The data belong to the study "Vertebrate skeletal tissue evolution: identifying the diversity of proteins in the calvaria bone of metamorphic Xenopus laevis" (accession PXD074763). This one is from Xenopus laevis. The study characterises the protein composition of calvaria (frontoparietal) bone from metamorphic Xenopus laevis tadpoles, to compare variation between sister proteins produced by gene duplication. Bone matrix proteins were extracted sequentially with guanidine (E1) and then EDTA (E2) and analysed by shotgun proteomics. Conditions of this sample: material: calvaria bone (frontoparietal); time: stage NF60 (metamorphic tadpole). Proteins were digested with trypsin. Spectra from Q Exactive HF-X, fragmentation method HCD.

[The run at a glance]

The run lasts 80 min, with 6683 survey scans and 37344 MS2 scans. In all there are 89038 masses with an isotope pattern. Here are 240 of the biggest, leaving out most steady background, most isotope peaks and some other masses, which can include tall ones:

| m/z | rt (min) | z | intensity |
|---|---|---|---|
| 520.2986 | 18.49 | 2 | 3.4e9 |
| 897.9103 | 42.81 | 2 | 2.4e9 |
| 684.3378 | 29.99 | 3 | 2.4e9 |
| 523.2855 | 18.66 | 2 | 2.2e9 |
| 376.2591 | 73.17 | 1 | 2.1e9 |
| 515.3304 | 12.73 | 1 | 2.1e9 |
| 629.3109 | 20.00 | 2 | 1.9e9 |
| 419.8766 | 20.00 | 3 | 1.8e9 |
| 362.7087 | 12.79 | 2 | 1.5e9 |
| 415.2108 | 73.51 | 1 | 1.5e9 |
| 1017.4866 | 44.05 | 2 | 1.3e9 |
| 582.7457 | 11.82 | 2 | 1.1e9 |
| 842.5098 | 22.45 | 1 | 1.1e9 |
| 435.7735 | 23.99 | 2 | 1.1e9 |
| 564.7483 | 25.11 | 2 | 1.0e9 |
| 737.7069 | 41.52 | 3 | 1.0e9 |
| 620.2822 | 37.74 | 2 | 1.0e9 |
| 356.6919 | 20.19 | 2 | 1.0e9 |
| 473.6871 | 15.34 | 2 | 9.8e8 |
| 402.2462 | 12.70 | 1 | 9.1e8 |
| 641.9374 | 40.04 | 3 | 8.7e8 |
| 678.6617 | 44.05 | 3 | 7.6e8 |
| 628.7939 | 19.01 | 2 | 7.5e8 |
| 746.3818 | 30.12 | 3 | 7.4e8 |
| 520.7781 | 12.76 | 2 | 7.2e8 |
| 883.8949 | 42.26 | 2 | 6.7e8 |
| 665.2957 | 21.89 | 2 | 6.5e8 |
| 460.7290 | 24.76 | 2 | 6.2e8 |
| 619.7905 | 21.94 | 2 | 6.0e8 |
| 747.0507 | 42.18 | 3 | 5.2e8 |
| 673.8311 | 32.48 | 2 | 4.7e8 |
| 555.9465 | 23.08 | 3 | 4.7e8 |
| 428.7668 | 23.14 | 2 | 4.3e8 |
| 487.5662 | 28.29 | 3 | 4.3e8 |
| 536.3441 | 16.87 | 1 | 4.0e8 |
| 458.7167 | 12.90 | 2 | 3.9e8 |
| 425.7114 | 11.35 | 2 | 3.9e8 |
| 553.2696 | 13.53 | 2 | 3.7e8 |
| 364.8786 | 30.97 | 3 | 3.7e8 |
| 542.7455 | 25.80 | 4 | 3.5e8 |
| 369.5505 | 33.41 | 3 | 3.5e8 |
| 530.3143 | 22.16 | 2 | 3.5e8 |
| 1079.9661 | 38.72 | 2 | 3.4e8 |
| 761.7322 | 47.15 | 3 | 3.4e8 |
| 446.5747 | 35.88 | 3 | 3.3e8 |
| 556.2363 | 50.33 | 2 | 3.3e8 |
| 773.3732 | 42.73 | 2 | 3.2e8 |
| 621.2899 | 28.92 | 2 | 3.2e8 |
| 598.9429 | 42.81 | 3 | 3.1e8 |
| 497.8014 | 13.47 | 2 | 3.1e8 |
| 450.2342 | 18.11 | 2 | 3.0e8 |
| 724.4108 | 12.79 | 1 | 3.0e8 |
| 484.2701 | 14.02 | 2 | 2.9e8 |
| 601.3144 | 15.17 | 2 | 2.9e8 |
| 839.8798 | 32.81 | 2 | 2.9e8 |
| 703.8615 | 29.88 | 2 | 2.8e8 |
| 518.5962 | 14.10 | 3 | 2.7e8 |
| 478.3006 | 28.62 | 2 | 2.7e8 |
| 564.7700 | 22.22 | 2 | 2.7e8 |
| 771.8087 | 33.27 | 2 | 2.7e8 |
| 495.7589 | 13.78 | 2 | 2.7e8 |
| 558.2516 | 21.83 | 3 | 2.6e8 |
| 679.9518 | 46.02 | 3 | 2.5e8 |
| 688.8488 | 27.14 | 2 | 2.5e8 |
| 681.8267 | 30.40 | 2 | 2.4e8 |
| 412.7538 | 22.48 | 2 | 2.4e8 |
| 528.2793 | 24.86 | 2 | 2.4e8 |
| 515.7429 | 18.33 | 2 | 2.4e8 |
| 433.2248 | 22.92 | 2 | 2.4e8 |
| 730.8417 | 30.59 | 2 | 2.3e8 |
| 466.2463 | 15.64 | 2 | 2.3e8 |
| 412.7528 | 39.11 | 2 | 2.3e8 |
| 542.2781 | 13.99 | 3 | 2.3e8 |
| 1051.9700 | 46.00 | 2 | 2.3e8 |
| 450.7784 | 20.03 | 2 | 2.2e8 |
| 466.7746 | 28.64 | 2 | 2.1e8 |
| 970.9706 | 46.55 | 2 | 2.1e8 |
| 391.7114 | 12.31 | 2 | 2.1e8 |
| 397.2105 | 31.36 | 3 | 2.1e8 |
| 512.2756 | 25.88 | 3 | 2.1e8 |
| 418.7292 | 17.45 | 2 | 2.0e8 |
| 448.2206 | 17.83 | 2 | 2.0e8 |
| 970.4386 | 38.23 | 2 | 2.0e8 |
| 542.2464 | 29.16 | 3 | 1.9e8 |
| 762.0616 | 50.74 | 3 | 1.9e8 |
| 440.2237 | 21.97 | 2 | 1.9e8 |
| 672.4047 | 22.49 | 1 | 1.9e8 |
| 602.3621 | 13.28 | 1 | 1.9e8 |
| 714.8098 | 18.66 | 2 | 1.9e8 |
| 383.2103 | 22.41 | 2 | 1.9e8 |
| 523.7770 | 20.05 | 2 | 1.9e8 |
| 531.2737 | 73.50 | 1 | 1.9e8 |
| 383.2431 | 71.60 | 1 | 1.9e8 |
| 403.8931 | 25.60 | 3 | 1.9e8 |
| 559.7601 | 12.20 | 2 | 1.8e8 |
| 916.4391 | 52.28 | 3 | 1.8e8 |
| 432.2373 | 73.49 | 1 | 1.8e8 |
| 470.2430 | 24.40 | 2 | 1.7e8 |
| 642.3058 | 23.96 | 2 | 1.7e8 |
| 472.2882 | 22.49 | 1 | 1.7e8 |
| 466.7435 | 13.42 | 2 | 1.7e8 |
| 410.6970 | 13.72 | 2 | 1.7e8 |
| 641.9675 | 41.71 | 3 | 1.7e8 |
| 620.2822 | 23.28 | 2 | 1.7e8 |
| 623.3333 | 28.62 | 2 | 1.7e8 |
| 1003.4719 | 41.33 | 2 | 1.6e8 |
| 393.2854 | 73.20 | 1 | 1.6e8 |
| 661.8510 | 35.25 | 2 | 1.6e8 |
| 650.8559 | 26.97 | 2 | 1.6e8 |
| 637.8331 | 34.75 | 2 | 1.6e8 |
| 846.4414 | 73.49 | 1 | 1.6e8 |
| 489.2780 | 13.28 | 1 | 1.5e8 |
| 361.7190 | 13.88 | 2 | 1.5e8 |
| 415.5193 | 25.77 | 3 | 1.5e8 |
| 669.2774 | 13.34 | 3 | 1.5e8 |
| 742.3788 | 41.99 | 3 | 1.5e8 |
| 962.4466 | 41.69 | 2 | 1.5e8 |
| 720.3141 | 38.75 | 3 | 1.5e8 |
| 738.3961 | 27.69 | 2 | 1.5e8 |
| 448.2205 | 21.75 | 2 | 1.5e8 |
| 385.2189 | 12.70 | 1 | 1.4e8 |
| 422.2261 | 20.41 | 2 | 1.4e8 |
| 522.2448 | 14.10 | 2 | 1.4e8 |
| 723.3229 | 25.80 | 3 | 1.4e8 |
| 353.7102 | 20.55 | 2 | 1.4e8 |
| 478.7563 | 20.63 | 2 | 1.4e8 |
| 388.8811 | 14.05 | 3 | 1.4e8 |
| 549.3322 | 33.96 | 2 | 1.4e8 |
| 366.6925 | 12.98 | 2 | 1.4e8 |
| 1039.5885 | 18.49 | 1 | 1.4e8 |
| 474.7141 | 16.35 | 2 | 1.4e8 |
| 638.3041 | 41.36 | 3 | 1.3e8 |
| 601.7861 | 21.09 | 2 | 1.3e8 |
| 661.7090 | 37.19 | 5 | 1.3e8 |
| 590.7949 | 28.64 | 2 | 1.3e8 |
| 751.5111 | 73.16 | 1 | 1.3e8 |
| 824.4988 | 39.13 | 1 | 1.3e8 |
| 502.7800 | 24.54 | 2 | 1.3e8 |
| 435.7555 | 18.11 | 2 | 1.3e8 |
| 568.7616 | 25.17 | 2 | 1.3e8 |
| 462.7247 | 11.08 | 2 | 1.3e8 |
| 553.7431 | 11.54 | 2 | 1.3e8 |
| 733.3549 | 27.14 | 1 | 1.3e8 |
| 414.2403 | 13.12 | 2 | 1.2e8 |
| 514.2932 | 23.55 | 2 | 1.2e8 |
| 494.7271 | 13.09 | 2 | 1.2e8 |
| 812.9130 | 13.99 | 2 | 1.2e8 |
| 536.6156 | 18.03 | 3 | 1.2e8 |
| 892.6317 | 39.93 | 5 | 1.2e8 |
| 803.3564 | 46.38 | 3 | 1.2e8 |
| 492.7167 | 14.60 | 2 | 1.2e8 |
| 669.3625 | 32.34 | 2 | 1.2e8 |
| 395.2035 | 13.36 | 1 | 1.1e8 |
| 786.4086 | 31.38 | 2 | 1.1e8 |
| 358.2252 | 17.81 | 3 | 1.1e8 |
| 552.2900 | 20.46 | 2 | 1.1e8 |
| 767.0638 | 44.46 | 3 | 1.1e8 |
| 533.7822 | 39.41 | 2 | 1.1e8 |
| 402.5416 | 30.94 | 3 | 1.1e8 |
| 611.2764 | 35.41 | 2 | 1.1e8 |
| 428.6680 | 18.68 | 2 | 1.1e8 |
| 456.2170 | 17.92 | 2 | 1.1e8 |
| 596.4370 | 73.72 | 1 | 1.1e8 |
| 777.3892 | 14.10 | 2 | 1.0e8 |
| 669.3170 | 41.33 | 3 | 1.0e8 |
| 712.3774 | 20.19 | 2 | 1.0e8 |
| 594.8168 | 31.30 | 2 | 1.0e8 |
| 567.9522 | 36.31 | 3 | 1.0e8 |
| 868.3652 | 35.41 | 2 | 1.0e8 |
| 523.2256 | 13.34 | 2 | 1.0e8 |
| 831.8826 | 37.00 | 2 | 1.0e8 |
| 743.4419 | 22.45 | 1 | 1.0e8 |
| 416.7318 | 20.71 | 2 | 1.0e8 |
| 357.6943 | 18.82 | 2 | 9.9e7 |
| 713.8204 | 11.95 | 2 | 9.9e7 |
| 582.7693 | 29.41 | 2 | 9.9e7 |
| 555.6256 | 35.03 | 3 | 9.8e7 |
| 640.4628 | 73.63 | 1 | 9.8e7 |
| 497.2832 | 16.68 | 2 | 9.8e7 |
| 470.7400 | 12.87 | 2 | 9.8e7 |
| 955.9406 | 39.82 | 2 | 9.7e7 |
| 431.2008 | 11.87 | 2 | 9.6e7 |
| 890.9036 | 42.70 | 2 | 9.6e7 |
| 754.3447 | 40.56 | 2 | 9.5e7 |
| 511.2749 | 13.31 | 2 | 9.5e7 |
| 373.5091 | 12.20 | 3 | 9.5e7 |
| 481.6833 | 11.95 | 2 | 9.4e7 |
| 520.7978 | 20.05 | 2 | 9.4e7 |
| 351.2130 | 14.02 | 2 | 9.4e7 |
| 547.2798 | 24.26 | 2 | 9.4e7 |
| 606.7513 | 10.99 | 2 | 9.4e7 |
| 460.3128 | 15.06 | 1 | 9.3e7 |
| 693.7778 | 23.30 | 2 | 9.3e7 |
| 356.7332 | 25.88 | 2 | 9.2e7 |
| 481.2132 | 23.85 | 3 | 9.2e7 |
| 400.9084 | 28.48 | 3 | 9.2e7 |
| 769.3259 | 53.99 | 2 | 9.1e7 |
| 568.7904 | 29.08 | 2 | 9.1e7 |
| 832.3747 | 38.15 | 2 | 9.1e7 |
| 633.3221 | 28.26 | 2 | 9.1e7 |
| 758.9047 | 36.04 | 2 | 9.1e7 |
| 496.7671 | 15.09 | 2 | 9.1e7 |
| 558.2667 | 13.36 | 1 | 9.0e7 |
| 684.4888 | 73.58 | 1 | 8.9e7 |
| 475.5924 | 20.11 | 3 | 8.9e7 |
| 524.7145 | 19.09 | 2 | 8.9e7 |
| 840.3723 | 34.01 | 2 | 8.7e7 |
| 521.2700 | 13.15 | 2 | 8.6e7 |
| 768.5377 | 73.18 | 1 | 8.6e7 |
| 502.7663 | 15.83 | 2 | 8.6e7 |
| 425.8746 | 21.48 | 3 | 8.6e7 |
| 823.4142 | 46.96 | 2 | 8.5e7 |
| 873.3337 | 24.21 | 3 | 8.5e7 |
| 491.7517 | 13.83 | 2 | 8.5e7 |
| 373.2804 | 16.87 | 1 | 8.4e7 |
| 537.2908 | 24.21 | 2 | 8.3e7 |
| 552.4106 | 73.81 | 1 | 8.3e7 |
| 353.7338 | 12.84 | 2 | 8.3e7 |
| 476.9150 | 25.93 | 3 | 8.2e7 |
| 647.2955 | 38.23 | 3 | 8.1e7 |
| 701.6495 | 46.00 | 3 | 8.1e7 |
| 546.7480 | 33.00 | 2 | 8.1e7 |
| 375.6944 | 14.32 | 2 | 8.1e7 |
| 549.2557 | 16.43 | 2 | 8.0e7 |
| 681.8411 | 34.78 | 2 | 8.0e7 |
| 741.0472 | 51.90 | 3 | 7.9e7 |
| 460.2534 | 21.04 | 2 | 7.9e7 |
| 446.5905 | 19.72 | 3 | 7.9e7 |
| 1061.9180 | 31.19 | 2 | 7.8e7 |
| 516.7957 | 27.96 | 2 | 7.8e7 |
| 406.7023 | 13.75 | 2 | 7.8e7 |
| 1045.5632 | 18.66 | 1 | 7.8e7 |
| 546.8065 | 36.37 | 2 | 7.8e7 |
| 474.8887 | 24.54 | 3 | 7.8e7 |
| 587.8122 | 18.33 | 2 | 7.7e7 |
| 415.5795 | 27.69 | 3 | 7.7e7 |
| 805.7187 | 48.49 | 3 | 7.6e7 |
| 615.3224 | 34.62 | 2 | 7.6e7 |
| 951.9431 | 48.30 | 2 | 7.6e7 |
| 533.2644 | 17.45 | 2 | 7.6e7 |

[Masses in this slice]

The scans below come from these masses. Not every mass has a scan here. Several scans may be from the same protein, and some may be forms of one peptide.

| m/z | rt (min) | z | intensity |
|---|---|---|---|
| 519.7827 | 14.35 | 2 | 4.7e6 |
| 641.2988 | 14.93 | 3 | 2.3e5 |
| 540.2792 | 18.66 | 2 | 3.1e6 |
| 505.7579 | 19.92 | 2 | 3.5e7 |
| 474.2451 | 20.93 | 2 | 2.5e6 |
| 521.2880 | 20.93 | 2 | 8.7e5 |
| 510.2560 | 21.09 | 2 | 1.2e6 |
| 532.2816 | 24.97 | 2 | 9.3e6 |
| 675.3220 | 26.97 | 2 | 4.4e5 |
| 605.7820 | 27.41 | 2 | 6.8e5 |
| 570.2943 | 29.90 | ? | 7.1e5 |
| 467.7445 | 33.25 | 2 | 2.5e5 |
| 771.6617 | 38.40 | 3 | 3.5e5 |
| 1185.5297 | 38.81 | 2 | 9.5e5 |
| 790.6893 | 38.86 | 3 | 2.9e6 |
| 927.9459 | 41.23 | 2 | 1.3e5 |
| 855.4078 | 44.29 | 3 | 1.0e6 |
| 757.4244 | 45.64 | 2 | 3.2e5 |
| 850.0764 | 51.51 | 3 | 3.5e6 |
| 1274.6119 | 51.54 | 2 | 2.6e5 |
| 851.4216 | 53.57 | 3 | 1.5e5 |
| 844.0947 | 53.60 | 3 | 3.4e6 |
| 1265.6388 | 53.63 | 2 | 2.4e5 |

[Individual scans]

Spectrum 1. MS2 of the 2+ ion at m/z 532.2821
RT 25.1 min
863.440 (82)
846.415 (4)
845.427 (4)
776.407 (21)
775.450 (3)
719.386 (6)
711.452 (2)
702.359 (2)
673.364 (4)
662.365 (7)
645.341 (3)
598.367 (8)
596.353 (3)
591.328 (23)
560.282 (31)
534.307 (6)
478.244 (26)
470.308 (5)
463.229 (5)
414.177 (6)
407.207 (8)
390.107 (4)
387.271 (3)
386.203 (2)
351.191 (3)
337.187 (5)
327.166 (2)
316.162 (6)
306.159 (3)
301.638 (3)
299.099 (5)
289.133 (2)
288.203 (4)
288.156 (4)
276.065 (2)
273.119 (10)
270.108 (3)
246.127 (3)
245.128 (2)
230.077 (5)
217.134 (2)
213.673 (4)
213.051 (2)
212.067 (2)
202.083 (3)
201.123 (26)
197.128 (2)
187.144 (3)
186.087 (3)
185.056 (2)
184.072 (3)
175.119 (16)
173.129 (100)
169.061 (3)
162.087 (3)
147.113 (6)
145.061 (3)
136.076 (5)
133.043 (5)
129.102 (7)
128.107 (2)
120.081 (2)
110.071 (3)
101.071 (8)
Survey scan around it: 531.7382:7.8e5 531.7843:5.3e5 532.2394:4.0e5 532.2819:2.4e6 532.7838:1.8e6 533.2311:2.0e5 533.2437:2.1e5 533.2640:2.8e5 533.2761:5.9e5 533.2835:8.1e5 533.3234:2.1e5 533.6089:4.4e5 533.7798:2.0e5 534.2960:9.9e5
Peak identities: 175.119 y1; 306.159 y2; 407.207 y3; 478.244 y4; 591.328 y5; 719.386 y6; 776.407 y7; 863.440 y8; 201.123 b2; 288.156 b3; 289.133 y2-NH3; 702.359 y6-NH3; 351.191 y6-H2O²⁺; 845.427 y8-H2O; 846.415 y8-NH3; 327.166 b4-H2O; 173.129 a2; 145.061 internal-SG; 186.087 internal-GQ; 273.119 internal-SGQ; 386.203 internal-LSGQ; 101.071 imm Q
Potential peptides: {"SLSGQIATMR": "99%"}
Protein: Collagen alpha-1(II) chain (col5a2.L, A0A8J0TVM2)

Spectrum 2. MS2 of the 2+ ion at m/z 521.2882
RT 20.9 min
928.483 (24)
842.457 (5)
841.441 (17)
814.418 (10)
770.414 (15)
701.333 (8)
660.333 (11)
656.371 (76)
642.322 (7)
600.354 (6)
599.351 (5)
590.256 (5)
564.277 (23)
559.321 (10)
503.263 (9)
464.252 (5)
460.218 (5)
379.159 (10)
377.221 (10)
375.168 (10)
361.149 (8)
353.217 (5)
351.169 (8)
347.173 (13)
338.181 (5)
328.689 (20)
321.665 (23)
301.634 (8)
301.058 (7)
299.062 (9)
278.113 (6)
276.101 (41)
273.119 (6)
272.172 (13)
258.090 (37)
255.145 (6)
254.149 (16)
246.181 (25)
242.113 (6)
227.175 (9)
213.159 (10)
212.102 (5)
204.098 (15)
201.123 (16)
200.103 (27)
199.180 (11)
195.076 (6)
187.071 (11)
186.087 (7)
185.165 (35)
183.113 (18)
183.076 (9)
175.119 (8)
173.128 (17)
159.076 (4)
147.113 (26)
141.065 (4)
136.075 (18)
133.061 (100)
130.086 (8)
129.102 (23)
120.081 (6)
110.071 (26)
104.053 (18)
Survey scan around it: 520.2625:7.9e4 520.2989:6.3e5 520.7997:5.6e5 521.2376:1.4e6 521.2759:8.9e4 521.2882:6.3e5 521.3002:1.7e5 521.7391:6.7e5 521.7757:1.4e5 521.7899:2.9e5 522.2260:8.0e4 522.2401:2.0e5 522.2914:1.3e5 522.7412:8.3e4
Peak identities: 175.119 y1; 272.172 y2; 559.321 y5; 656.371 y6; 328.689 y6²⁺; 928.483 y9; 201.123 b2; 255.145 y2-NH3; 183.113 b2-H2O; 254.149 b3-H2O; 173.128 a2; 273.119 internal-SAN
Potential peptides: {"ISANPSSIPR": "99%"}
Protein: Collagen alpha-1(II) chain (col5a2.L, A0A8J0TVM2)

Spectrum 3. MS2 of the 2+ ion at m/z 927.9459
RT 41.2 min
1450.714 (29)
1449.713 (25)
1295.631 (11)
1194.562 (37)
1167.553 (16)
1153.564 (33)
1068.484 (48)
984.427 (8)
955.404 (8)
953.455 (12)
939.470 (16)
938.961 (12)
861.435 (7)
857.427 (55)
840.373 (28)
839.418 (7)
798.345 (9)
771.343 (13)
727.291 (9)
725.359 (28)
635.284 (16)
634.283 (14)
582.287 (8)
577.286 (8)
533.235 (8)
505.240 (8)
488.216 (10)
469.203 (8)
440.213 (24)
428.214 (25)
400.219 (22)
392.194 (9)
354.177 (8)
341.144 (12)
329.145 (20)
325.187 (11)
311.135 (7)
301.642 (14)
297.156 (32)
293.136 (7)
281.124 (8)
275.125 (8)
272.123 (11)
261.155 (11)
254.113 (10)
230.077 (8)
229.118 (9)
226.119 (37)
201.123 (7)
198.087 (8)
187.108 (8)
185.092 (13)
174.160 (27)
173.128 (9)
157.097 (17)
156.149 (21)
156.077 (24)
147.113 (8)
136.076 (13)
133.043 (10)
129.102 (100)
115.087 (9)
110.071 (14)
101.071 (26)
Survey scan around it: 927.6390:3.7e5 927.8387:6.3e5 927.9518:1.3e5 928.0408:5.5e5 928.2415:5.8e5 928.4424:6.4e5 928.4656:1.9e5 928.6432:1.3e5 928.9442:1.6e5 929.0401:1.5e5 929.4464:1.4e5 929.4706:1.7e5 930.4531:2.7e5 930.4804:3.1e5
Peak identities: 147.113 y1; 261.155 y2; 392.194 y3; 635.284 y6; 798.345 y7; 984.427 y8; 1194.562 y10; 157.097 b2; 272.123 b3; 533.235 b5; 254.113 b3-H2O; 129.102 a2; 505.240 a5; 329.145 internal-VDN; 136.076 imm Y
Potential peptides: {"GVDNFKPIWYGADMNK": "99%"}
Protein: Collagen alpha-1(II) chain (col5a2.L, A0A8J0TVM2)

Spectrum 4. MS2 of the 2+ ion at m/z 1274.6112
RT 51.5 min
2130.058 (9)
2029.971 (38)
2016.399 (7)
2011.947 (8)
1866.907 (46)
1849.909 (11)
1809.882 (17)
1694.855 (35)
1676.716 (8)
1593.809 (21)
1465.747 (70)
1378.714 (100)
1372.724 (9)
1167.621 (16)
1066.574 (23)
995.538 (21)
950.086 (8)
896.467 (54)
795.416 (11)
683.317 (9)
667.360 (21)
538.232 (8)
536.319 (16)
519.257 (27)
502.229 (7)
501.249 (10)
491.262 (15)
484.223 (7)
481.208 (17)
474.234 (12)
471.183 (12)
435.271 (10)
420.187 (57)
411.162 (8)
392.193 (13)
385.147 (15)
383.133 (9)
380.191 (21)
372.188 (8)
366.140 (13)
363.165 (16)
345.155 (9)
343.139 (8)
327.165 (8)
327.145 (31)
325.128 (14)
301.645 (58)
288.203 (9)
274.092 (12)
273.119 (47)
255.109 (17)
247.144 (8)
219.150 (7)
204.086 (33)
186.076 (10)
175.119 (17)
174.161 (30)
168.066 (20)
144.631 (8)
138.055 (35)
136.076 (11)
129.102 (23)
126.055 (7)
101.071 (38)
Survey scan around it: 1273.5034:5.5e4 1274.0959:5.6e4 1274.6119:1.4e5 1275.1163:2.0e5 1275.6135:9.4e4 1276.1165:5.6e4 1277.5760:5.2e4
Peak identities: 175.119 y1; 288.203 y2; 435.271 y3; 536.319 y4; 667.360 y5; 795.416 y6; 896.467 y7; 995.538 y8; 1066.574 y9; 1167.621 y10; 1378.714 y12; 1465.747 y13; 1593.809 y14; 1694.855 y15; 1809.882 y16; 1866.907 y17; 2029.971 y18; 273.119 b3; 420.187 b4; 519.257 b5; 2011.947 y18-H2O; 255.109 b3-H2O; 501.249 b5-H2O; 502.229 b5-NH3; 392.193 a4; 491.262 a5; 219.150 internal-FV-CO; 247.144 internal-FV; 345.155 internal-SQF-H2O; 363.165 internal-SQF; 101.071 imm Q; 136.076 imm Y
Potential peptides: {"GSQFVYGDTQSPNTAVTQMTFLR": "99%"}
Protein: Collagen alpha-1(II) chain (col5a2.L, A0A8J0TVM2)

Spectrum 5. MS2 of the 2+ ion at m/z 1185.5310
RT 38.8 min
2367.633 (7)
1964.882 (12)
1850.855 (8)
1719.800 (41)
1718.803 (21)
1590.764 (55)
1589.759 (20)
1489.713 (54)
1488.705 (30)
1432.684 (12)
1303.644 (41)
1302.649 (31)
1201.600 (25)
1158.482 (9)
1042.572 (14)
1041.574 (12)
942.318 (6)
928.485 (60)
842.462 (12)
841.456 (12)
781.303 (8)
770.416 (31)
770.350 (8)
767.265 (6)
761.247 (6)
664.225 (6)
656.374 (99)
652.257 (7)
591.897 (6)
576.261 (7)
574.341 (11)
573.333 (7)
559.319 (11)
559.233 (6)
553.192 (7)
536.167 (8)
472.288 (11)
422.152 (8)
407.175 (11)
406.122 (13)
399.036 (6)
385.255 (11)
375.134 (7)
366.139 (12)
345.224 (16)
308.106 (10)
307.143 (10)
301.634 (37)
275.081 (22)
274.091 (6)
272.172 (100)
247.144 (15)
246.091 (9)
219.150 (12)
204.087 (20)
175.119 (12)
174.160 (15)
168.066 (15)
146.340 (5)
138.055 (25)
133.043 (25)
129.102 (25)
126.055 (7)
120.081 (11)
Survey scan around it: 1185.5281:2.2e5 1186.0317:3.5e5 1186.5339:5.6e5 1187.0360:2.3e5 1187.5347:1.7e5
Relative to scan 2, this peptide measures about 1328.49 Da heavier. Recurring here: that scan's y1, y2, y5, y6 and y9.
Peak identities: 175.119 y1; 272.172 y2; 385.255 y3; 472.288 y4; 559.319 y5; 656.374 y6; 770.416 y7; 841.456 y8; 928.485 y9; 1041.574 y10; 1201.600 y11; 1302.649 y12; 1488.705 y14; 1589.759 y15; 1718.803 y16; 247.144 b2; 407.175 b3; 652.257 b5; 781.303 b6; 219.150 a2; 246.091 internal-NM; 275.081 internal-C(+57.02)N; 308.106 internal-FC(+57.02); 375.134 internal-NME; 406.122 internal-C(+57.02)NM; 422.152 internal-FC(+57.02)N; 553.192 internal-FC(+57.02)NM; 120.081 imm F; 133.043 imm C(cam); 842.462 y8 13C; 1042.572 y10 13C; 1303.644 y12 13C; 1719.800 y16 13C
Potential peptides: {"VFC(+57.02)NMETGETC(+57.02)ISANPSSIPR": "99%"}
Protein: Collagen alpha-1(II) chain (col5a2.L, A0A8J0TVM2)

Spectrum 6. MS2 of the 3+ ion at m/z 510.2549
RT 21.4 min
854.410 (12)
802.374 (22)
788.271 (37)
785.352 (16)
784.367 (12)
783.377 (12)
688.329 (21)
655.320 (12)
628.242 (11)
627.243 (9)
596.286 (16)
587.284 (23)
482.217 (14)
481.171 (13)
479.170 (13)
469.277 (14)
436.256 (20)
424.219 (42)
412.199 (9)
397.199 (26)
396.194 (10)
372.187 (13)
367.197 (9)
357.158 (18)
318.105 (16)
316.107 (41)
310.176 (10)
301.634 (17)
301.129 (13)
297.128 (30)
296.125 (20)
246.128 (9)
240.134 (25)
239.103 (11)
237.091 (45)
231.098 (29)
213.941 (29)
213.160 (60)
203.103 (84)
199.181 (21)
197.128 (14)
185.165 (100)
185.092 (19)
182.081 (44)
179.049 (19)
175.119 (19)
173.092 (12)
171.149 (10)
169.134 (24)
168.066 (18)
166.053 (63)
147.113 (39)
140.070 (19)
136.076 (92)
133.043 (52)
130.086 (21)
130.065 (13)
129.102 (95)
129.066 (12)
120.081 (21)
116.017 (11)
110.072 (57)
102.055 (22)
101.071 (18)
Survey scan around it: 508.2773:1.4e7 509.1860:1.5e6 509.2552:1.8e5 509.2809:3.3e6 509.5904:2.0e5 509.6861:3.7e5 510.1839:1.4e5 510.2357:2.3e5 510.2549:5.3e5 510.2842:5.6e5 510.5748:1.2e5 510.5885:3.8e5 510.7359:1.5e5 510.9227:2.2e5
Peak identities: 147.113 y1; 310.176 y2; 367.197 y3; 424.219 y4; 587.284 y5; 688.329 y6; 802.374 y7; 129.102 y1-H2O; 130.086 y1-NH3; 784.367 y7-H2O; 785.352 y7-NH3; 240.134 b2-H2O; 436.256 b4-H2O; 596.286 b5-H2O; 102.055 a1; 357.158 internal-PVC(+57.02); 133.043 imm C(cam); 136.076 imm Y
Potential peptides: {"EKPVC(+57.02)INTYGGYK": "99%"}
Protein: Cartilage acidic protein 1 isoform X1 (LOC108697469, A0A8J1LBQ2)

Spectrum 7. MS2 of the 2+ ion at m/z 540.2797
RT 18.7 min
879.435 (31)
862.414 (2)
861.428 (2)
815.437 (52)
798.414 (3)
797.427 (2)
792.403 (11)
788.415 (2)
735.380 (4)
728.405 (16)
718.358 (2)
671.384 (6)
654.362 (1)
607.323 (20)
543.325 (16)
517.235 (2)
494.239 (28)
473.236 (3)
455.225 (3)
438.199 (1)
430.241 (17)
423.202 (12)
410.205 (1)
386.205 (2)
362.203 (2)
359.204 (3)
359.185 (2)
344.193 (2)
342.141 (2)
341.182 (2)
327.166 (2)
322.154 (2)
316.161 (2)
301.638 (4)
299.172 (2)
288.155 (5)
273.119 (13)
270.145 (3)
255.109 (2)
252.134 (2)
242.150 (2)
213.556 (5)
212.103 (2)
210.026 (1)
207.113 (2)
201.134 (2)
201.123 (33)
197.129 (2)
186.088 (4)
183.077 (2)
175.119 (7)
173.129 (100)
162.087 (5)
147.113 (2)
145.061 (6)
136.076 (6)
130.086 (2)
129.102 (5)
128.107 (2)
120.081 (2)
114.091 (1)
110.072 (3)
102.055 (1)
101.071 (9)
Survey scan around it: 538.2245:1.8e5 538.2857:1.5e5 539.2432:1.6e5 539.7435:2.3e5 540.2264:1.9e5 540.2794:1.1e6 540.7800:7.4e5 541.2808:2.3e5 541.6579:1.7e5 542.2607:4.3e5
Compared with scan 1, the neutral mass is about 16.00 Da heavier. Shared peaks include that scan's b2, b3 and y1. Shifted by that mass: scan 1's y2 to 322.154, y3 to 423.202, y4 to 494.239, y5 to 607.323, y6 to 735.380.
Peak identities: 175.119 y1; 322.154 y2; 423.202 y3; 494.239 y4; 607.323 y5; 735.380 y6; 792.403 y7; 879.435 y8; 201.123 b2; 288.155 b3; 473.236 b5; 359.204 y3-CH4SO; 430.241 y4-CH4SO; 543.325 y5-CH4SO; 671.384 y6-CH4SO; 718.358 y6-NH3; 359.185 y6-H2O²⁺; 728.405 y7-CH4SO; 815.437 y8-CH4SO; 861.428 y8-H2O; 862.414 y8-NH3; 270.145 b3-H2O; 327.166 b4-H2O; 455.225 b5-H2O; 173.129 a2; 145.061 internal-SG; 186.088 internal-GQ; 242.150 internal-QI; 255.109 internal-SGQ-H2O; 273.119 internal-SGQ; 299.172 internal-GQI; 386.205 internal-LSGQ; 101.071 imm Q
Potential peptides: {"SLSGQIATM(+15.99)R": "99%"}
Protein: Collagen alpha-1(II) chain (col5a2.L, A0A8J0TVM2)

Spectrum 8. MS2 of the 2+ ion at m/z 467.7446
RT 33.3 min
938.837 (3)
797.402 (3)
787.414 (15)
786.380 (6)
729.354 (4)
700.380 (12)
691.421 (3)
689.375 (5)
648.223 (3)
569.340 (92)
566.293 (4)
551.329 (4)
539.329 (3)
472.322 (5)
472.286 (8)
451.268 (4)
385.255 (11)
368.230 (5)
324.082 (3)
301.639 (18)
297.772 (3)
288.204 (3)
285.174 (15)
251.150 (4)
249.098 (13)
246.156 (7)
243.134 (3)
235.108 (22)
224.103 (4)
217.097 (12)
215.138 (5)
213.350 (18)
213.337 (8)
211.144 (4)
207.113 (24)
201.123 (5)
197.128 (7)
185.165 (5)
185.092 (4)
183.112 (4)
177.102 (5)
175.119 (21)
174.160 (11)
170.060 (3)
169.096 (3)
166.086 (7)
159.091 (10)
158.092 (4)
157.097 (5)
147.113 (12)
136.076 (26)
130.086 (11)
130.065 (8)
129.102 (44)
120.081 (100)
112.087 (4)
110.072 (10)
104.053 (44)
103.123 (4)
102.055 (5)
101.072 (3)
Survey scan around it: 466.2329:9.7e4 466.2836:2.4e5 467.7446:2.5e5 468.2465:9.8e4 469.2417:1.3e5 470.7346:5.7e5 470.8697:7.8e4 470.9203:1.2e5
Peak identities: 175.119 y1; 288.204 y2; 385.255 y3; 472.286 y4; 569.340 y5; 285.174 y5²⁺; 700.380 y6; 787.414 y7; 235.108 b2; 158.092 y1-NH3; 368.230 y3-NH3; 551.329 y5-H2O; 217.097 b2-H2O; 207.113 a2; 157.097 internal-PS-CO; 185.092 internal-PS; 211.144 internal-PI; 104.053 imm M; 112.087 imm R-NH3; 120.081 imm F
Potential peptides: {"FSMPSPIR": "99%"}
Protein: Cartilage acidic protein 1 isoform X1 (LOC108697469, A0A8J1LBQ2)

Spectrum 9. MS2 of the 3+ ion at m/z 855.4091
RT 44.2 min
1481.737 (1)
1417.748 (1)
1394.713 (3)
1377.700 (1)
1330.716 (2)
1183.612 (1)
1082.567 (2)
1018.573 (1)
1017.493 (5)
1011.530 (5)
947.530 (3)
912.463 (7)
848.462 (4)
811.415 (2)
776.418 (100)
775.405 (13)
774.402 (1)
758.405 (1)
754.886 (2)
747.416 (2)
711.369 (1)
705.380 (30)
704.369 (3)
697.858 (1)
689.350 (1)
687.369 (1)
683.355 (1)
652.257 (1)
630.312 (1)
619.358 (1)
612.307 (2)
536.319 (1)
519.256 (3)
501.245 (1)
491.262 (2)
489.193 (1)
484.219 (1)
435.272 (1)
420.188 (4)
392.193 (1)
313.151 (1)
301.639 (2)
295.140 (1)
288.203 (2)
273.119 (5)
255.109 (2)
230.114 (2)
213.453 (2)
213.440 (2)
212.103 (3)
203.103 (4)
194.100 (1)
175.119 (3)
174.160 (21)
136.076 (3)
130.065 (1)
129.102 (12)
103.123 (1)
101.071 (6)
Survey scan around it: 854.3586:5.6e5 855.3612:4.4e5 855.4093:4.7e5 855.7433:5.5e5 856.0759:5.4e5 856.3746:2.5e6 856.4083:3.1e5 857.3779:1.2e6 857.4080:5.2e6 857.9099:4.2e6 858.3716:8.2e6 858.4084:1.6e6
Against scan 4, the neutral mass is about 16.00 Da heavier. Recurring here: scan 4's b3, b4, b5, y1, y2, y3 and y4. Moved by the same mass: scan 4's y5 to 683.355, y6 to 811.415, y7 to 912.463, y8 to 1011.530, y9 to 1082.567.
Peak identities: 175.119 y1; 288.203 y2; 435.272 y3; 536.319 y4; 683.355 y5; 811.415 y6; 912.463 y7; 1011.530 y8; 1082.567 y9; 1183.612 y10; 1394.713 y12; 697.858 y12²⁺; 1481.737 y13; 273.119 b3; 420.188 b4; 519.256 b5; 619.358 y5-CH4SO; 747.416 y6-CH4SO; 848.462 y7-CH4SO; 947.530 y8-CH4SO; 1018.573 y9-CH4SO; 1330.716 y12-CH4SO; 689.350 y12-NH3²⁺; 1417.748 y13-CH4SO; 255.109 b3-H2O; 501.245 b5-H2O; 392.193 a4; 491.262 a5; 101.071 imm Q; 136.076 imm Y
Potential peptides: {"GSQFVYGDTQSPNTAVTQM(+15.99)TFLR": "99%"}
Protein: Collagen alpha-1(II) chain (col5a2.L, A0A8J0TVM2)

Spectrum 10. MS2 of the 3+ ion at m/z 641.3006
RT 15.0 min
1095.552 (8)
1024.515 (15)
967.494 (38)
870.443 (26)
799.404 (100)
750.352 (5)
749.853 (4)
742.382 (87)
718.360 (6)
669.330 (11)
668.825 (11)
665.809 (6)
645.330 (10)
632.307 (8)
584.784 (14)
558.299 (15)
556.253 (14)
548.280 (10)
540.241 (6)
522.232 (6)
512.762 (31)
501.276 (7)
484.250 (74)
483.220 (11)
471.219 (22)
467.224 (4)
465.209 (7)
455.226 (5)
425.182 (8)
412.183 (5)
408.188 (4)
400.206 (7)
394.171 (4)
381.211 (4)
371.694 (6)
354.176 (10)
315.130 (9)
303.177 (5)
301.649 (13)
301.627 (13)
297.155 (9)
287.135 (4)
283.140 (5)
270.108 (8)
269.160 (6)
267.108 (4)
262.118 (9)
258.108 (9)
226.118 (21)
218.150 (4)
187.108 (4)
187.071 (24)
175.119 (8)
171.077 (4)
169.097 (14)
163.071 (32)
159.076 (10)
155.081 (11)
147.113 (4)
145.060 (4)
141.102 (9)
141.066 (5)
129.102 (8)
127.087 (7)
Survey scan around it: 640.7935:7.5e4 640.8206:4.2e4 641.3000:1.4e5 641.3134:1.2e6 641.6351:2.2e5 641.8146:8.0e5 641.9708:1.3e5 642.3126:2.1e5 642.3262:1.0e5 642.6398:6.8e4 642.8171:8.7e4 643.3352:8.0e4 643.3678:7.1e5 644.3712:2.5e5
Peak identities: 501.276 y5; 558.299 y6; 742.382 y8; 799.404 y9; 870.443 y10; 187.071 b2; 484.250 y5-NH3; 669.330 y15-H2O²⁺; 718.360 y16-NH3²⁺; 159.076 a2
Potential peptides: {"GEPGEPGQKGDAGSPGPQGLS": "35%"}
Protein: a variant or close relative of Collagen alpha-1(II) chain (col5a2.L, A0A8J0TVM2), if the peptide is right

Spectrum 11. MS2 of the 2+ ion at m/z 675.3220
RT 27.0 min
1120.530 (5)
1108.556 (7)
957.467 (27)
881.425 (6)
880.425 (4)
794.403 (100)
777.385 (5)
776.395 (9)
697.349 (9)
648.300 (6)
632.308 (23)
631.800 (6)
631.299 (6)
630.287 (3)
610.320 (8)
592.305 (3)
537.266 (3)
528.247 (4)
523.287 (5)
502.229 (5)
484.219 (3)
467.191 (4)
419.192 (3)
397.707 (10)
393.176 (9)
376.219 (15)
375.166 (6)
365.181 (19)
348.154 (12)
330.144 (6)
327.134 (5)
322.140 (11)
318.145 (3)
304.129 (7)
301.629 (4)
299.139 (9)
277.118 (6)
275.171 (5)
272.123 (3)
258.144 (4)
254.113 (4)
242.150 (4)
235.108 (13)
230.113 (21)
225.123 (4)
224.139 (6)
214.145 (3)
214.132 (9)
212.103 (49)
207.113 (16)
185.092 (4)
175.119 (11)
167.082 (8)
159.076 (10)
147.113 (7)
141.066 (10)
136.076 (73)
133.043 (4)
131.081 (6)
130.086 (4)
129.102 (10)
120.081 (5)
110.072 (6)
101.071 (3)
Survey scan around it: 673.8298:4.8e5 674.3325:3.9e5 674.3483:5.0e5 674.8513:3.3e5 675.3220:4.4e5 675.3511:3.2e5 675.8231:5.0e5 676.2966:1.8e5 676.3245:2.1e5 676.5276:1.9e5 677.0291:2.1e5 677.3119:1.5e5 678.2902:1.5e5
Peak identities: 147.113 y1; 275.171 y2; 376.219 y3; 523.287 y4; 610.320 y5; 697.349 y6; 794.403 y7; 397.707 y7²⁺; 957.467 y8; 1120.530 y9; 159.076 b2; 230.113 b3; 393.176 b4; 129.102 y1-H2O; 130.086 y1-NH3; 258.144 y2-NH3; 592.305 y5-H2O; 776.395 y7-H2O; 141.066 b2-H2O; 212.103 b3-H2O; 375.166 b4-H2O; 131.081 a2; 365.181 a4; 167.082 internal-PS-H2O; 185.092 internal-PS; 207.113 internal-AY-CO; 235.108 internal-AY; 254.113 internal-PSS-H2O; 272.123 internal-PSS; 299.139 internal-YY-CO; 304.129 internal-SAY-H2O; 322.140 internal-SAY; 327.134 internal-YY; 330.144 internal-YPS-H2O; 348.154 internal-YPS; 419.192 internal-PSSF; 648.300 internal-PSSFTQ; 101.071 imm Q; 120.081 imm F; 136.076 imm Y
Potential peptides: {"ASAYYPSSFTQK": "99%"}
Protein: Transmembrane protein 119 (tmem119.L, A0A974E171)

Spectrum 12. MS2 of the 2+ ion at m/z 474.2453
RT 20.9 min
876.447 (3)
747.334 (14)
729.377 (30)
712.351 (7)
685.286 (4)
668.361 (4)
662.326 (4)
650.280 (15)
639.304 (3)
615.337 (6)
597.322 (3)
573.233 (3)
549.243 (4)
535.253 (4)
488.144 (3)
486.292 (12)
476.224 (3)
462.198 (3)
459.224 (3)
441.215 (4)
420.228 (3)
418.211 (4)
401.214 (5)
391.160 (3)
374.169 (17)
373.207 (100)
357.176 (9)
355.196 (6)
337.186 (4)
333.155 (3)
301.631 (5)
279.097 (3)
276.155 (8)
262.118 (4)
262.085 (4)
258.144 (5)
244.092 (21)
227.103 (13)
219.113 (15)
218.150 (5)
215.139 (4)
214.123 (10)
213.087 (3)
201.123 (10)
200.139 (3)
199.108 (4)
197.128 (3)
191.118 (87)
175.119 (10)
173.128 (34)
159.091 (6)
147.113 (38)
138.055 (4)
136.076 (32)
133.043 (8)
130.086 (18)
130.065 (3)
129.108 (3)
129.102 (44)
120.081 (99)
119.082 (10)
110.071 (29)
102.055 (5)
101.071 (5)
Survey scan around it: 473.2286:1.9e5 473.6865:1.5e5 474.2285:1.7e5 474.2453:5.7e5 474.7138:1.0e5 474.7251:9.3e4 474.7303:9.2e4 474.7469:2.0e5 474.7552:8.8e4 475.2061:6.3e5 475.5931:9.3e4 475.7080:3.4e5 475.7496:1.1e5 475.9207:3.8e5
Peak identities: 147.113 y1; 276.155 y2; 373.207 y3; 486.292 y4; 615.337 y5; 729.377 y6; 876.447 y7; 219.113 b2; 333.155 b3; 462.198 b4; 129.102 y1-H2O; 130.086 y1-NH3; 258.144 y2-H2O; 355.196 y3-H2O; 597.322 y5-H2O; 712.351 y6-NH3; 191.118 a2; 199.108 internal-PE-CO; 227.103 internal-PE; 244.092 internal-NE; 262.118 internal-FN; 357.176 internal-NEI; 391.160 internal-FNE; 102.055 imm E; 120.081 imm F
Potential peptides: {"AFNEIPEK": "99%"}
Protein: Transmembrane protein 119 (tmem119.L, A0A974E171)

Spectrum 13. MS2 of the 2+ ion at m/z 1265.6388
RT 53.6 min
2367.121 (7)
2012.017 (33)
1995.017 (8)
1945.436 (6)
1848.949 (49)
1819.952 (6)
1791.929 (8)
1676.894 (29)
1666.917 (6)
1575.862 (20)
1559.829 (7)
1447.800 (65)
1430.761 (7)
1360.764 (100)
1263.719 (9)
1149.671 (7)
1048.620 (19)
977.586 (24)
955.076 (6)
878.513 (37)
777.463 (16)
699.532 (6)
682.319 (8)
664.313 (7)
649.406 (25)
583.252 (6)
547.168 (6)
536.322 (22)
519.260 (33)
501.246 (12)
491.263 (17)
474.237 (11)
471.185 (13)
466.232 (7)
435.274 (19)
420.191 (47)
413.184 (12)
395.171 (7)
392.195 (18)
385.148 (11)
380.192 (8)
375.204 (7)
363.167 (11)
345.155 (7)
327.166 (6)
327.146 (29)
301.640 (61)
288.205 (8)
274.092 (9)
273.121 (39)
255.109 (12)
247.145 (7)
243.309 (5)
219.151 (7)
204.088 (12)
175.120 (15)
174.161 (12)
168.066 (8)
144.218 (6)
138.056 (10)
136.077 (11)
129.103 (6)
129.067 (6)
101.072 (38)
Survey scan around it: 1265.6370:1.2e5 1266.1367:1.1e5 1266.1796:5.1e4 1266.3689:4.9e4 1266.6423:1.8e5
Peak identities: 175.120 y1; 288.205 y2; 435.274 y3; 536.322 y4; 649.406 y5; 777.463 y6; 878.513 y7; 977.586 y8; 1048.620 y9; 1149.671 y10; 1263.719 y11; 1360.764 y12; 1447.800 y13; 1575.862 y14; 1676.894 y15; 1791.929 y16; 1848.949 y17; 2012.017 y18; 273.121 b3; 420.191 b4; 519.260 b5; 682.319 b6; 1430.761 y13-NH3; 255.109 b3-H2O; 501.246 b5-H2O; 664.313 b6-H2O; 392.195 a4; 491.263 a5; 219.151 internal-FV-CO; 247.145 internal-FV; 345.155 internal-SQF-H2O; 363.167 internal-SQF; 375.204 internal-QFV; 101.072 imm Q; 136.077 imm Y
Potential peptides: {"GSQFVYGDTQSPNTAVTQLTFLR": "99%"}
Protein: a variant or close relative of Collagen alpha-1(II) chain (col5a2.L, A0A8J0TVM2)

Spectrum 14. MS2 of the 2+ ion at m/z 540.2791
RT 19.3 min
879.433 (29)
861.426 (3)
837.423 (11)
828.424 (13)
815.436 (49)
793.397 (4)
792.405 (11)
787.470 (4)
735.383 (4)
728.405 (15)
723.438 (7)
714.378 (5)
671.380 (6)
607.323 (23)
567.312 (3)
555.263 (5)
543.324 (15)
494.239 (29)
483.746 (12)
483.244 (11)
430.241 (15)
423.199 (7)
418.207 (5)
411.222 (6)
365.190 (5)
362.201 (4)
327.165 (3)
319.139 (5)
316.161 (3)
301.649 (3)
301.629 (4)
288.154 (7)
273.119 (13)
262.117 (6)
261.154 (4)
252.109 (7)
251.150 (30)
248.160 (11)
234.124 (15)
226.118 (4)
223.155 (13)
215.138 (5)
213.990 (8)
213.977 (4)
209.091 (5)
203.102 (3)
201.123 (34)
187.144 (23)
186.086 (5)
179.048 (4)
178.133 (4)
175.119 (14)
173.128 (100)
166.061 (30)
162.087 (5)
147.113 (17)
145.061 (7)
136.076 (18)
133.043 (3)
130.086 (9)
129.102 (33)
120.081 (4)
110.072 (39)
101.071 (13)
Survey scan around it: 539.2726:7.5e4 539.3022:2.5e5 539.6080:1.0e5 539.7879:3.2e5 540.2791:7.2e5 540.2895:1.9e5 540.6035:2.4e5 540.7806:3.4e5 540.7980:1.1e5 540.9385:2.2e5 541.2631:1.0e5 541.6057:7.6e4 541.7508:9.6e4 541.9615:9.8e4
Same precursor as scan 7. Recurring here: that scan's b3, y1, y3, y4, y5, y6, y7 and y8.
Peak identities: 175.119 y1; 423.199 y3; 494.239 y4; 607.323 y5; 735.383 y6; 792.405 y7; 879.433 y8; 201.123 b2; 288.154 b3; 430.241 y4-CH4SO; 543.324 y5-CH4SO; 671.380 y6-CH4SO; 728.405 y7-CH4SO; 815.436 y8-CH4SO; 861.426 y8-H2O; 327.165 b4-H2O; 173.128 a2; 273.119 internal-SGQ; 101.071 imm Q
Potential peptides: {"SLSGQIATM(+15.99)R": "99%"}
Protein: Collagen alpha-1(II) chain (col5a2.L, A0A8J0TVM2)

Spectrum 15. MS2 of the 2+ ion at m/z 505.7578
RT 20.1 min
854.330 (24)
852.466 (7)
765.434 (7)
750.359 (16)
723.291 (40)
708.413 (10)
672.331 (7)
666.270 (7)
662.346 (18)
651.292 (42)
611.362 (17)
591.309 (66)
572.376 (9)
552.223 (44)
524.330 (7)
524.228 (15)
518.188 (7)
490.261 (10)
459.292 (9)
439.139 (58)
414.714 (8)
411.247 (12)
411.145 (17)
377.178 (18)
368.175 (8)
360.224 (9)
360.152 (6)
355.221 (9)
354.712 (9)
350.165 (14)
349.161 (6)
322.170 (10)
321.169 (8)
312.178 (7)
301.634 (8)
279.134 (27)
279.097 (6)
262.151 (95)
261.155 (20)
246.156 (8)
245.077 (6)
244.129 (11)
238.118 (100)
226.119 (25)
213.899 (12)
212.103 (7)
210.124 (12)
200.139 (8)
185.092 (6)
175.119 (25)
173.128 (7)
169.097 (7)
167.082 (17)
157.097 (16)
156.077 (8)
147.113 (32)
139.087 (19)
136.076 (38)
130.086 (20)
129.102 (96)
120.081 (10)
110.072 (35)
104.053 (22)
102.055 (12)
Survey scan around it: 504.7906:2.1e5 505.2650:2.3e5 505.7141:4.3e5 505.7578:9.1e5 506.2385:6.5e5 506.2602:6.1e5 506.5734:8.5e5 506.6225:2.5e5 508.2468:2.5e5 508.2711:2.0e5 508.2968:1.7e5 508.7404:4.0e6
Peak identities: no assignments
Potential peptides: not identified

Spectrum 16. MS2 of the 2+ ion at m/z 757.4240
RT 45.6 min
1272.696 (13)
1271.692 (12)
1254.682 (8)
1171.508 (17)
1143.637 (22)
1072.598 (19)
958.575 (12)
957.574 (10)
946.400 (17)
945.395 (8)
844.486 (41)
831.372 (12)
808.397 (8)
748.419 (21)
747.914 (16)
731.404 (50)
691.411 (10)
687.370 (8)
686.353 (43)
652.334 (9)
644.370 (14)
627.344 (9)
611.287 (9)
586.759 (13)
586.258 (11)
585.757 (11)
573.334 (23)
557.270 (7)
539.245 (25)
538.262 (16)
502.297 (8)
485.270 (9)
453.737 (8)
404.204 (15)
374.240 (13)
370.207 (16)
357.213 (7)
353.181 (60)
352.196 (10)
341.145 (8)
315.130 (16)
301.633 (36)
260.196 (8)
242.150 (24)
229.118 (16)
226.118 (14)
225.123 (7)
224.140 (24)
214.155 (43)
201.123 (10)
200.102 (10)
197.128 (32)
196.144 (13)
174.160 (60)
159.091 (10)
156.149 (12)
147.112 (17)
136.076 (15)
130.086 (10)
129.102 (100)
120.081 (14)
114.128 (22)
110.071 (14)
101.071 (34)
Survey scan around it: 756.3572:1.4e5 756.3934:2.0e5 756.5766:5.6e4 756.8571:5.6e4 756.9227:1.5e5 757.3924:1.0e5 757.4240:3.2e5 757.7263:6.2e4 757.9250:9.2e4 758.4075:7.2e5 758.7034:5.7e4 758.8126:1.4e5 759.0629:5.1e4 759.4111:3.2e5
Peak identities: 147.112 y1; 260.196 y2; 374.240 y3; 502.297 y4; 573.334 y5; 644.370 y6; 731.404 y7; 844.486 y8; 957.574 y9; 1072.598 y10; 1143.637 y11; 1271.692 y12; 242.150 b2; 370.207 b3; 129.102 y1-H2O; 130.086 y1-NH3; 357.213 y3-NH3; 485.270 y4-NH3; 627.344 y6-NH3; 224.140 b2-H2O; 225.123 b2-NH3; 352.196 b3-H2O; 353.181 b3-NH3; 538.262 b5-H2O; 539.245 b5-NH3; 652.334 b6-NH3; 101.071 a1; 214.155 a2; 747.914 parent-H2O²⁺; 200.102 internal-QA; 201.123 internal-LS; 229.118 internal-DI; 315.130 internal-QAD; 748.419 parent-H2O²⁺ 13C; 958.575 y9 13C; 1272.696 y12 13C
Potential peptides: {"QLQADILSAAQNLK at M+1": "99%"}
Protein: Transmembrane protein 119 (tmem119.L, A0A974E171)

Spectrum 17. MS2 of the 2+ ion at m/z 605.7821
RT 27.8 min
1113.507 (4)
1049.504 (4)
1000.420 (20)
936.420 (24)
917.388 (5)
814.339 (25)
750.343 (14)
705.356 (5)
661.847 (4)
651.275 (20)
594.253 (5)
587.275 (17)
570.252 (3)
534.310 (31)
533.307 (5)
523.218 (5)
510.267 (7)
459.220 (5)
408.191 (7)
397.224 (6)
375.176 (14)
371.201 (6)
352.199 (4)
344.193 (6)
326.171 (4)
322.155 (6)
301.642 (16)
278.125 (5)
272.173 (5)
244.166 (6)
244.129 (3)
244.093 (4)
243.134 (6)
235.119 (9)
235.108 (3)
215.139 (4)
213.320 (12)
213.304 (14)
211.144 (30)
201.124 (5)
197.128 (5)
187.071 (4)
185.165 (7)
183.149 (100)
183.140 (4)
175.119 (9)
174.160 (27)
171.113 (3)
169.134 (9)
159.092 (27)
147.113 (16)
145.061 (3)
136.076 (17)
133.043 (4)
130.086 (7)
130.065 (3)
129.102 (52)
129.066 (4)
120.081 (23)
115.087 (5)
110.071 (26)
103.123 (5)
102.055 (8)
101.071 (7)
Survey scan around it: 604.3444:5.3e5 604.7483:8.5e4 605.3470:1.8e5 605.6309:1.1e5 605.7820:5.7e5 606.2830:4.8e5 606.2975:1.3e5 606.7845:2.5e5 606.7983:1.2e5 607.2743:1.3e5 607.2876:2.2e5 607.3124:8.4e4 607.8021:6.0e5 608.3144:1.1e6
Peak identities: 147.113 y1; 408.191 y3; 523.218 y4; 594.253 y5; 651.275 y6; 814.339 y7; 1000.420 y8; 1113.507 y9; 211.144 b2; 397.224 b3; 129.102 y1-H2O; 130.086 y1-NH3; 244.129 y2-NH3; 344.193 y3-CH4SO; 459.220 y4-CH4SO; 587.275 y6-CH4SO; 750.343 y7-CH4SO; 936.420 y8-CH4SO; 1049.504 y9-CH4SO; 183.149 a2; 244.093 internal-GAD; 136.076 imm Y; 159.092 imm W
Potential peptides: {"PIWYGADM(+15.99)NK": "99%"}
Protein: Collagen alpha-1(II) chain (col5a2.L, A0A8J0TVM2)

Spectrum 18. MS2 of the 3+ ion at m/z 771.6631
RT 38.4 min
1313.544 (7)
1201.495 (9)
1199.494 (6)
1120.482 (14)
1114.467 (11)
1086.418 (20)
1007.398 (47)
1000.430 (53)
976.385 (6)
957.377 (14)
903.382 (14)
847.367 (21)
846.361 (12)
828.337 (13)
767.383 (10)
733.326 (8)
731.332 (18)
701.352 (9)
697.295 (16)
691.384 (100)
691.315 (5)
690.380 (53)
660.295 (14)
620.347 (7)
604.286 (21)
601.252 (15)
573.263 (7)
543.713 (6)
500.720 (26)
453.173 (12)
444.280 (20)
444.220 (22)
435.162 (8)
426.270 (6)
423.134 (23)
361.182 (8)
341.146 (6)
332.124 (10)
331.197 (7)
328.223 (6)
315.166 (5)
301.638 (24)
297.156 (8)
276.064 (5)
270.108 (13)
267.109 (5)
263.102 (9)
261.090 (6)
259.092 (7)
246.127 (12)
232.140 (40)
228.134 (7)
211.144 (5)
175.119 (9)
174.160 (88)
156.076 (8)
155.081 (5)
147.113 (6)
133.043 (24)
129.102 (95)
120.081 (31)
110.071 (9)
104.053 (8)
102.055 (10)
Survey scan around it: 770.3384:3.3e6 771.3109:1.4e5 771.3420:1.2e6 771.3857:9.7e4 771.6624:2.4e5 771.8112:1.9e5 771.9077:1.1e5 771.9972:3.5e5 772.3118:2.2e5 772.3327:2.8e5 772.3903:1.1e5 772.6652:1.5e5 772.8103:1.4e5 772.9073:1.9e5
Peak identities: 175.119 y1; 232.140 y2; 444.220 y4; 573.263 y5; 660.295 y6; 731.332 y7; 846.361 y8; 903.382 y9; 1000.430 y10; 500.720 y10²⁺; 1114.467 y11; 267.109 b2; 453.173 b4; 697.295 b6; 828.337 b7; 957.377 b8; 1086.418 b9; 543.713 b9²⁺; 1199.494 b10; 1313.544 b11; 435.162 b4-H2O; 102.055 a1; 270.108 internal-PGD; 341.146 internal-PGDA; 104.053 imm M; 110.071 imm H; 120.081 imm F
Potential peptides: {"EHADPFMEELNPGDASEPDGR": "99%"}
Protein: Cartilage acidic protein 1 isoform X1 (LOC108697469, A0A8J1LBQ2)

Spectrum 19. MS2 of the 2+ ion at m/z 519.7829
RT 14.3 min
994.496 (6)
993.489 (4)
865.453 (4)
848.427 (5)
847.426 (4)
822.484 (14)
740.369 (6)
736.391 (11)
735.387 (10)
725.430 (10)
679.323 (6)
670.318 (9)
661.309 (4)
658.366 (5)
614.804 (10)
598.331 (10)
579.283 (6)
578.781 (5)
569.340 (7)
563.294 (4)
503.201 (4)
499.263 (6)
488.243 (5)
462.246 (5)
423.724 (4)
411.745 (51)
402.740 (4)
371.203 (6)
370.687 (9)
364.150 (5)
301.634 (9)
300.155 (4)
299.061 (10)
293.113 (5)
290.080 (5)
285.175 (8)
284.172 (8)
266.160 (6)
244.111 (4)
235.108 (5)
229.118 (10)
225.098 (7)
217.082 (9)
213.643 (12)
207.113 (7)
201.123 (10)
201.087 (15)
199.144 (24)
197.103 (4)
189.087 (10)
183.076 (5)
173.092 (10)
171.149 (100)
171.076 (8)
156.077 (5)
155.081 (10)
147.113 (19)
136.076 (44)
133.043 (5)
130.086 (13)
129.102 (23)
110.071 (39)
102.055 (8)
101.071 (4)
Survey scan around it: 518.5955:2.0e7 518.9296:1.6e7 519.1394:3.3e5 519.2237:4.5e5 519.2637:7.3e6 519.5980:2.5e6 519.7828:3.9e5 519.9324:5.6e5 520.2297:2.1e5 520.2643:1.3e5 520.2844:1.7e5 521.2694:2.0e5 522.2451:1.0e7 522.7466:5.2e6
Peak identities: 147.113 y1; 569.340 y5; 285.175 y5²⁺; 725.430 y7; 822.484 y8; 411.745 y8²⁺; 217.082 b2; 129.102 y1-H2O; 130.086 y1-NH3; 402.740 y8-H2O²⁺; 189.087 a2; 462.246 internal-PGVHA; 563.294 internal-PGVHAT; 110.071 imm H
Potential peptides: {"TDPGVHATIK": "90%"}
Protein: a variant or close relative of Collagen alpha-1(II) chain (col5a2.L, A0A8J0TVM2)
Probable co-eluting peptide: VVEAYEQHVQSHK/3 at m/z 518.59, with 199.144 b2; 284.172 y2; 371.203 y3; 499.263 y4; 598.331 y5; 735.387 y6

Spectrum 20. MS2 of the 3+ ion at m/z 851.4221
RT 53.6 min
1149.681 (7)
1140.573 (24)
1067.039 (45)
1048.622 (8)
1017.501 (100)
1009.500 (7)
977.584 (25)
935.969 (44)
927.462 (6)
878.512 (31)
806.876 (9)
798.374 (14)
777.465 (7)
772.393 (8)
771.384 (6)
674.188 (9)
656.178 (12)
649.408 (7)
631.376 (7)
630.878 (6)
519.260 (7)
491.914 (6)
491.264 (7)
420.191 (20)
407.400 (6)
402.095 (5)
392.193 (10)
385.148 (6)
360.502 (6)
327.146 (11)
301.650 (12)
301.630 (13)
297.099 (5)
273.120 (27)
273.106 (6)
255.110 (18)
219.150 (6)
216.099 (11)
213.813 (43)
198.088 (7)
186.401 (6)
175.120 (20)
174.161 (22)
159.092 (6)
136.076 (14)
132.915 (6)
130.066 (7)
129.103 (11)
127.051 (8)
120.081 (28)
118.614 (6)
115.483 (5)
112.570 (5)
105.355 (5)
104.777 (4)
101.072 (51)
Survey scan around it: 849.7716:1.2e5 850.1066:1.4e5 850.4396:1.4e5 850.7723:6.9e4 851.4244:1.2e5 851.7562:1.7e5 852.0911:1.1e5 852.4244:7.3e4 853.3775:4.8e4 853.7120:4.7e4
Compared with scan 13, this peptide measures about 21.98 Da heavier. Recurring here: that scan's b5, y1, y5, y6, y7, y8, y9 and y10.
Peak identities: 175.120 y1; 649.408 y5; 777.465 y6; 878.512 y7; 977.584 y8; 1048.622 y9; 1149.681 y10; 935.969 y17²⁺; 1017.501 y18²⁺; 1067.039 y19²⁺; 1140.573 y20²⁺; 273.120 b3; 420.191 b4; 519.260 b5; 927.462 y17-NH3²⁺; 127.051 b2-H2O; 255.110 b3-H2O; 392.193 a4; 491.264 a5; 198.088 internal-SQ-H2O; 216.099 internal-SQ; 101.072 imm Q; 120.081 imm F; 136.076 imm Y
Potential peptides: {"GSQFVYGDTQSPNTAVTQLTFLR with a sodium ion in place of a proton (+21.982 Da) (unlocalised)": "90%"}
Protein: a variant or close relative of Collagen alpha-1(II) chain (col5a2.L, A0A8J0TVM2)

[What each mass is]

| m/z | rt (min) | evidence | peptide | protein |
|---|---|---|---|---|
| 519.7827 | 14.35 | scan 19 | TDPGVHATIK | a variant or close relative of col5a2.L |
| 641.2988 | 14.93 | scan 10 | GEPGEPGQKGDAGSPGPQGLS (only a guess) | a variant or close relative of col5a2.L, if the peptide is right |
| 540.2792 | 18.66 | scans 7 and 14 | SLSGQIATM(+15.99)R | col5a2.L |
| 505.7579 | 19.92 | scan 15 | unlabelled | - |
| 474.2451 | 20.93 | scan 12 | AFNEIPEK | tmem119.L |
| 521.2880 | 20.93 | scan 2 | ISANPSSIPR | col5a2.L |
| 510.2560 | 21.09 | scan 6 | EKPVC(+57.02)INTYGGYK | Cartilage acidic protein 1 isoform X1 (A0A8J1LBQ2) |
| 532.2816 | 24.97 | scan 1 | SLSGQIATMR | col5a2.L |
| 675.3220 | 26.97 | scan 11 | ASAYYPSSFTQK | tmem119.L |
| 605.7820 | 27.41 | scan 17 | PIWYGADM(+15.99)NK | col5a2.L |
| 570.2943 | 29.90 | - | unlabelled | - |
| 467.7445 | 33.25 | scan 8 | FSMPSPIR | Cartilage acidic protein 1 isoform X1 (A0A8J1LBQ2) |
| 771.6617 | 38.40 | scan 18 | EHADPFMEELNPGDASEPDGR | Cartilage acidic protein 1 isoform X1 (A0A8J1LBQ2) |
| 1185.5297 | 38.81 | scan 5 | VFC(+57.02)NMETGETC(+57.02)ISANPSSIPR | col5a2.L |
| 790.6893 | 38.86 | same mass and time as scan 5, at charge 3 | VFC(+57.02)NMETGETC(+57.02)ISANPSSIPR | col5a2.L |
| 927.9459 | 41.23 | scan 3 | GVDNFKPIWYGADMNK | col5a2.L |
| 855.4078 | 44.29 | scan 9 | GSQFVYGDTQSPNTAVTQM(+15.99)TFLR | col5a2.L |
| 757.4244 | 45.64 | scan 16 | QLQADILSAAQNLK at M+1 | tmem119.L |
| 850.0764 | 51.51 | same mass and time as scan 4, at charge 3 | GSQFVYGDTQSPNTAVTQMTFLR | col5a2.L |
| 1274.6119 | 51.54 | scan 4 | GSQFVYGDTQSPNTAVTQMTFLR | col5a2.L |
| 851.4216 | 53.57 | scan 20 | GSQFVYGDTQSPNTAVTQLTFLR, carrying a sodium ion in place of a proton (+21.982 Da) at an undetermined site | a variant or close relative of col5a2.L |
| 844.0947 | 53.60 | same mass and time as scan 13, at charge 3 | GSQFVYGDTQSPNTAVTQLTFLR | a variant or close relative of col5a2.L |
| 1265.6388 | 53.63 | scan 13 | GSQFVYGDTQSPNTAVTQLTFLR | a variant or close relative of col5a2.L |

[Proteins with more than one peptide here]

- Scans 1, 2, 3, 4, 5, 7, 9, 13, 14, 17, 19 and 20: 8 peptides of Collagen alpha-1(II) chain (col5a2.L, A0A8J0TVM2) or of its close relatives. Scan 10 may belong here too.
- Scans 6, 8 and 18: 3 peptides of Cartilage acidic protein 1 isoform X1 (LOC108697469, A0A8J1LBQ2). These scans cover residues 367-374, 411-431 and 602-614 of its 721 residues.
- Scans 11, 12 and 16: 3 peptides of Transmembrane protein 119 (tmem119.L, A0A974E171). These scans cover residues 112-123, 137-144 and 159-172 of its 292 residues.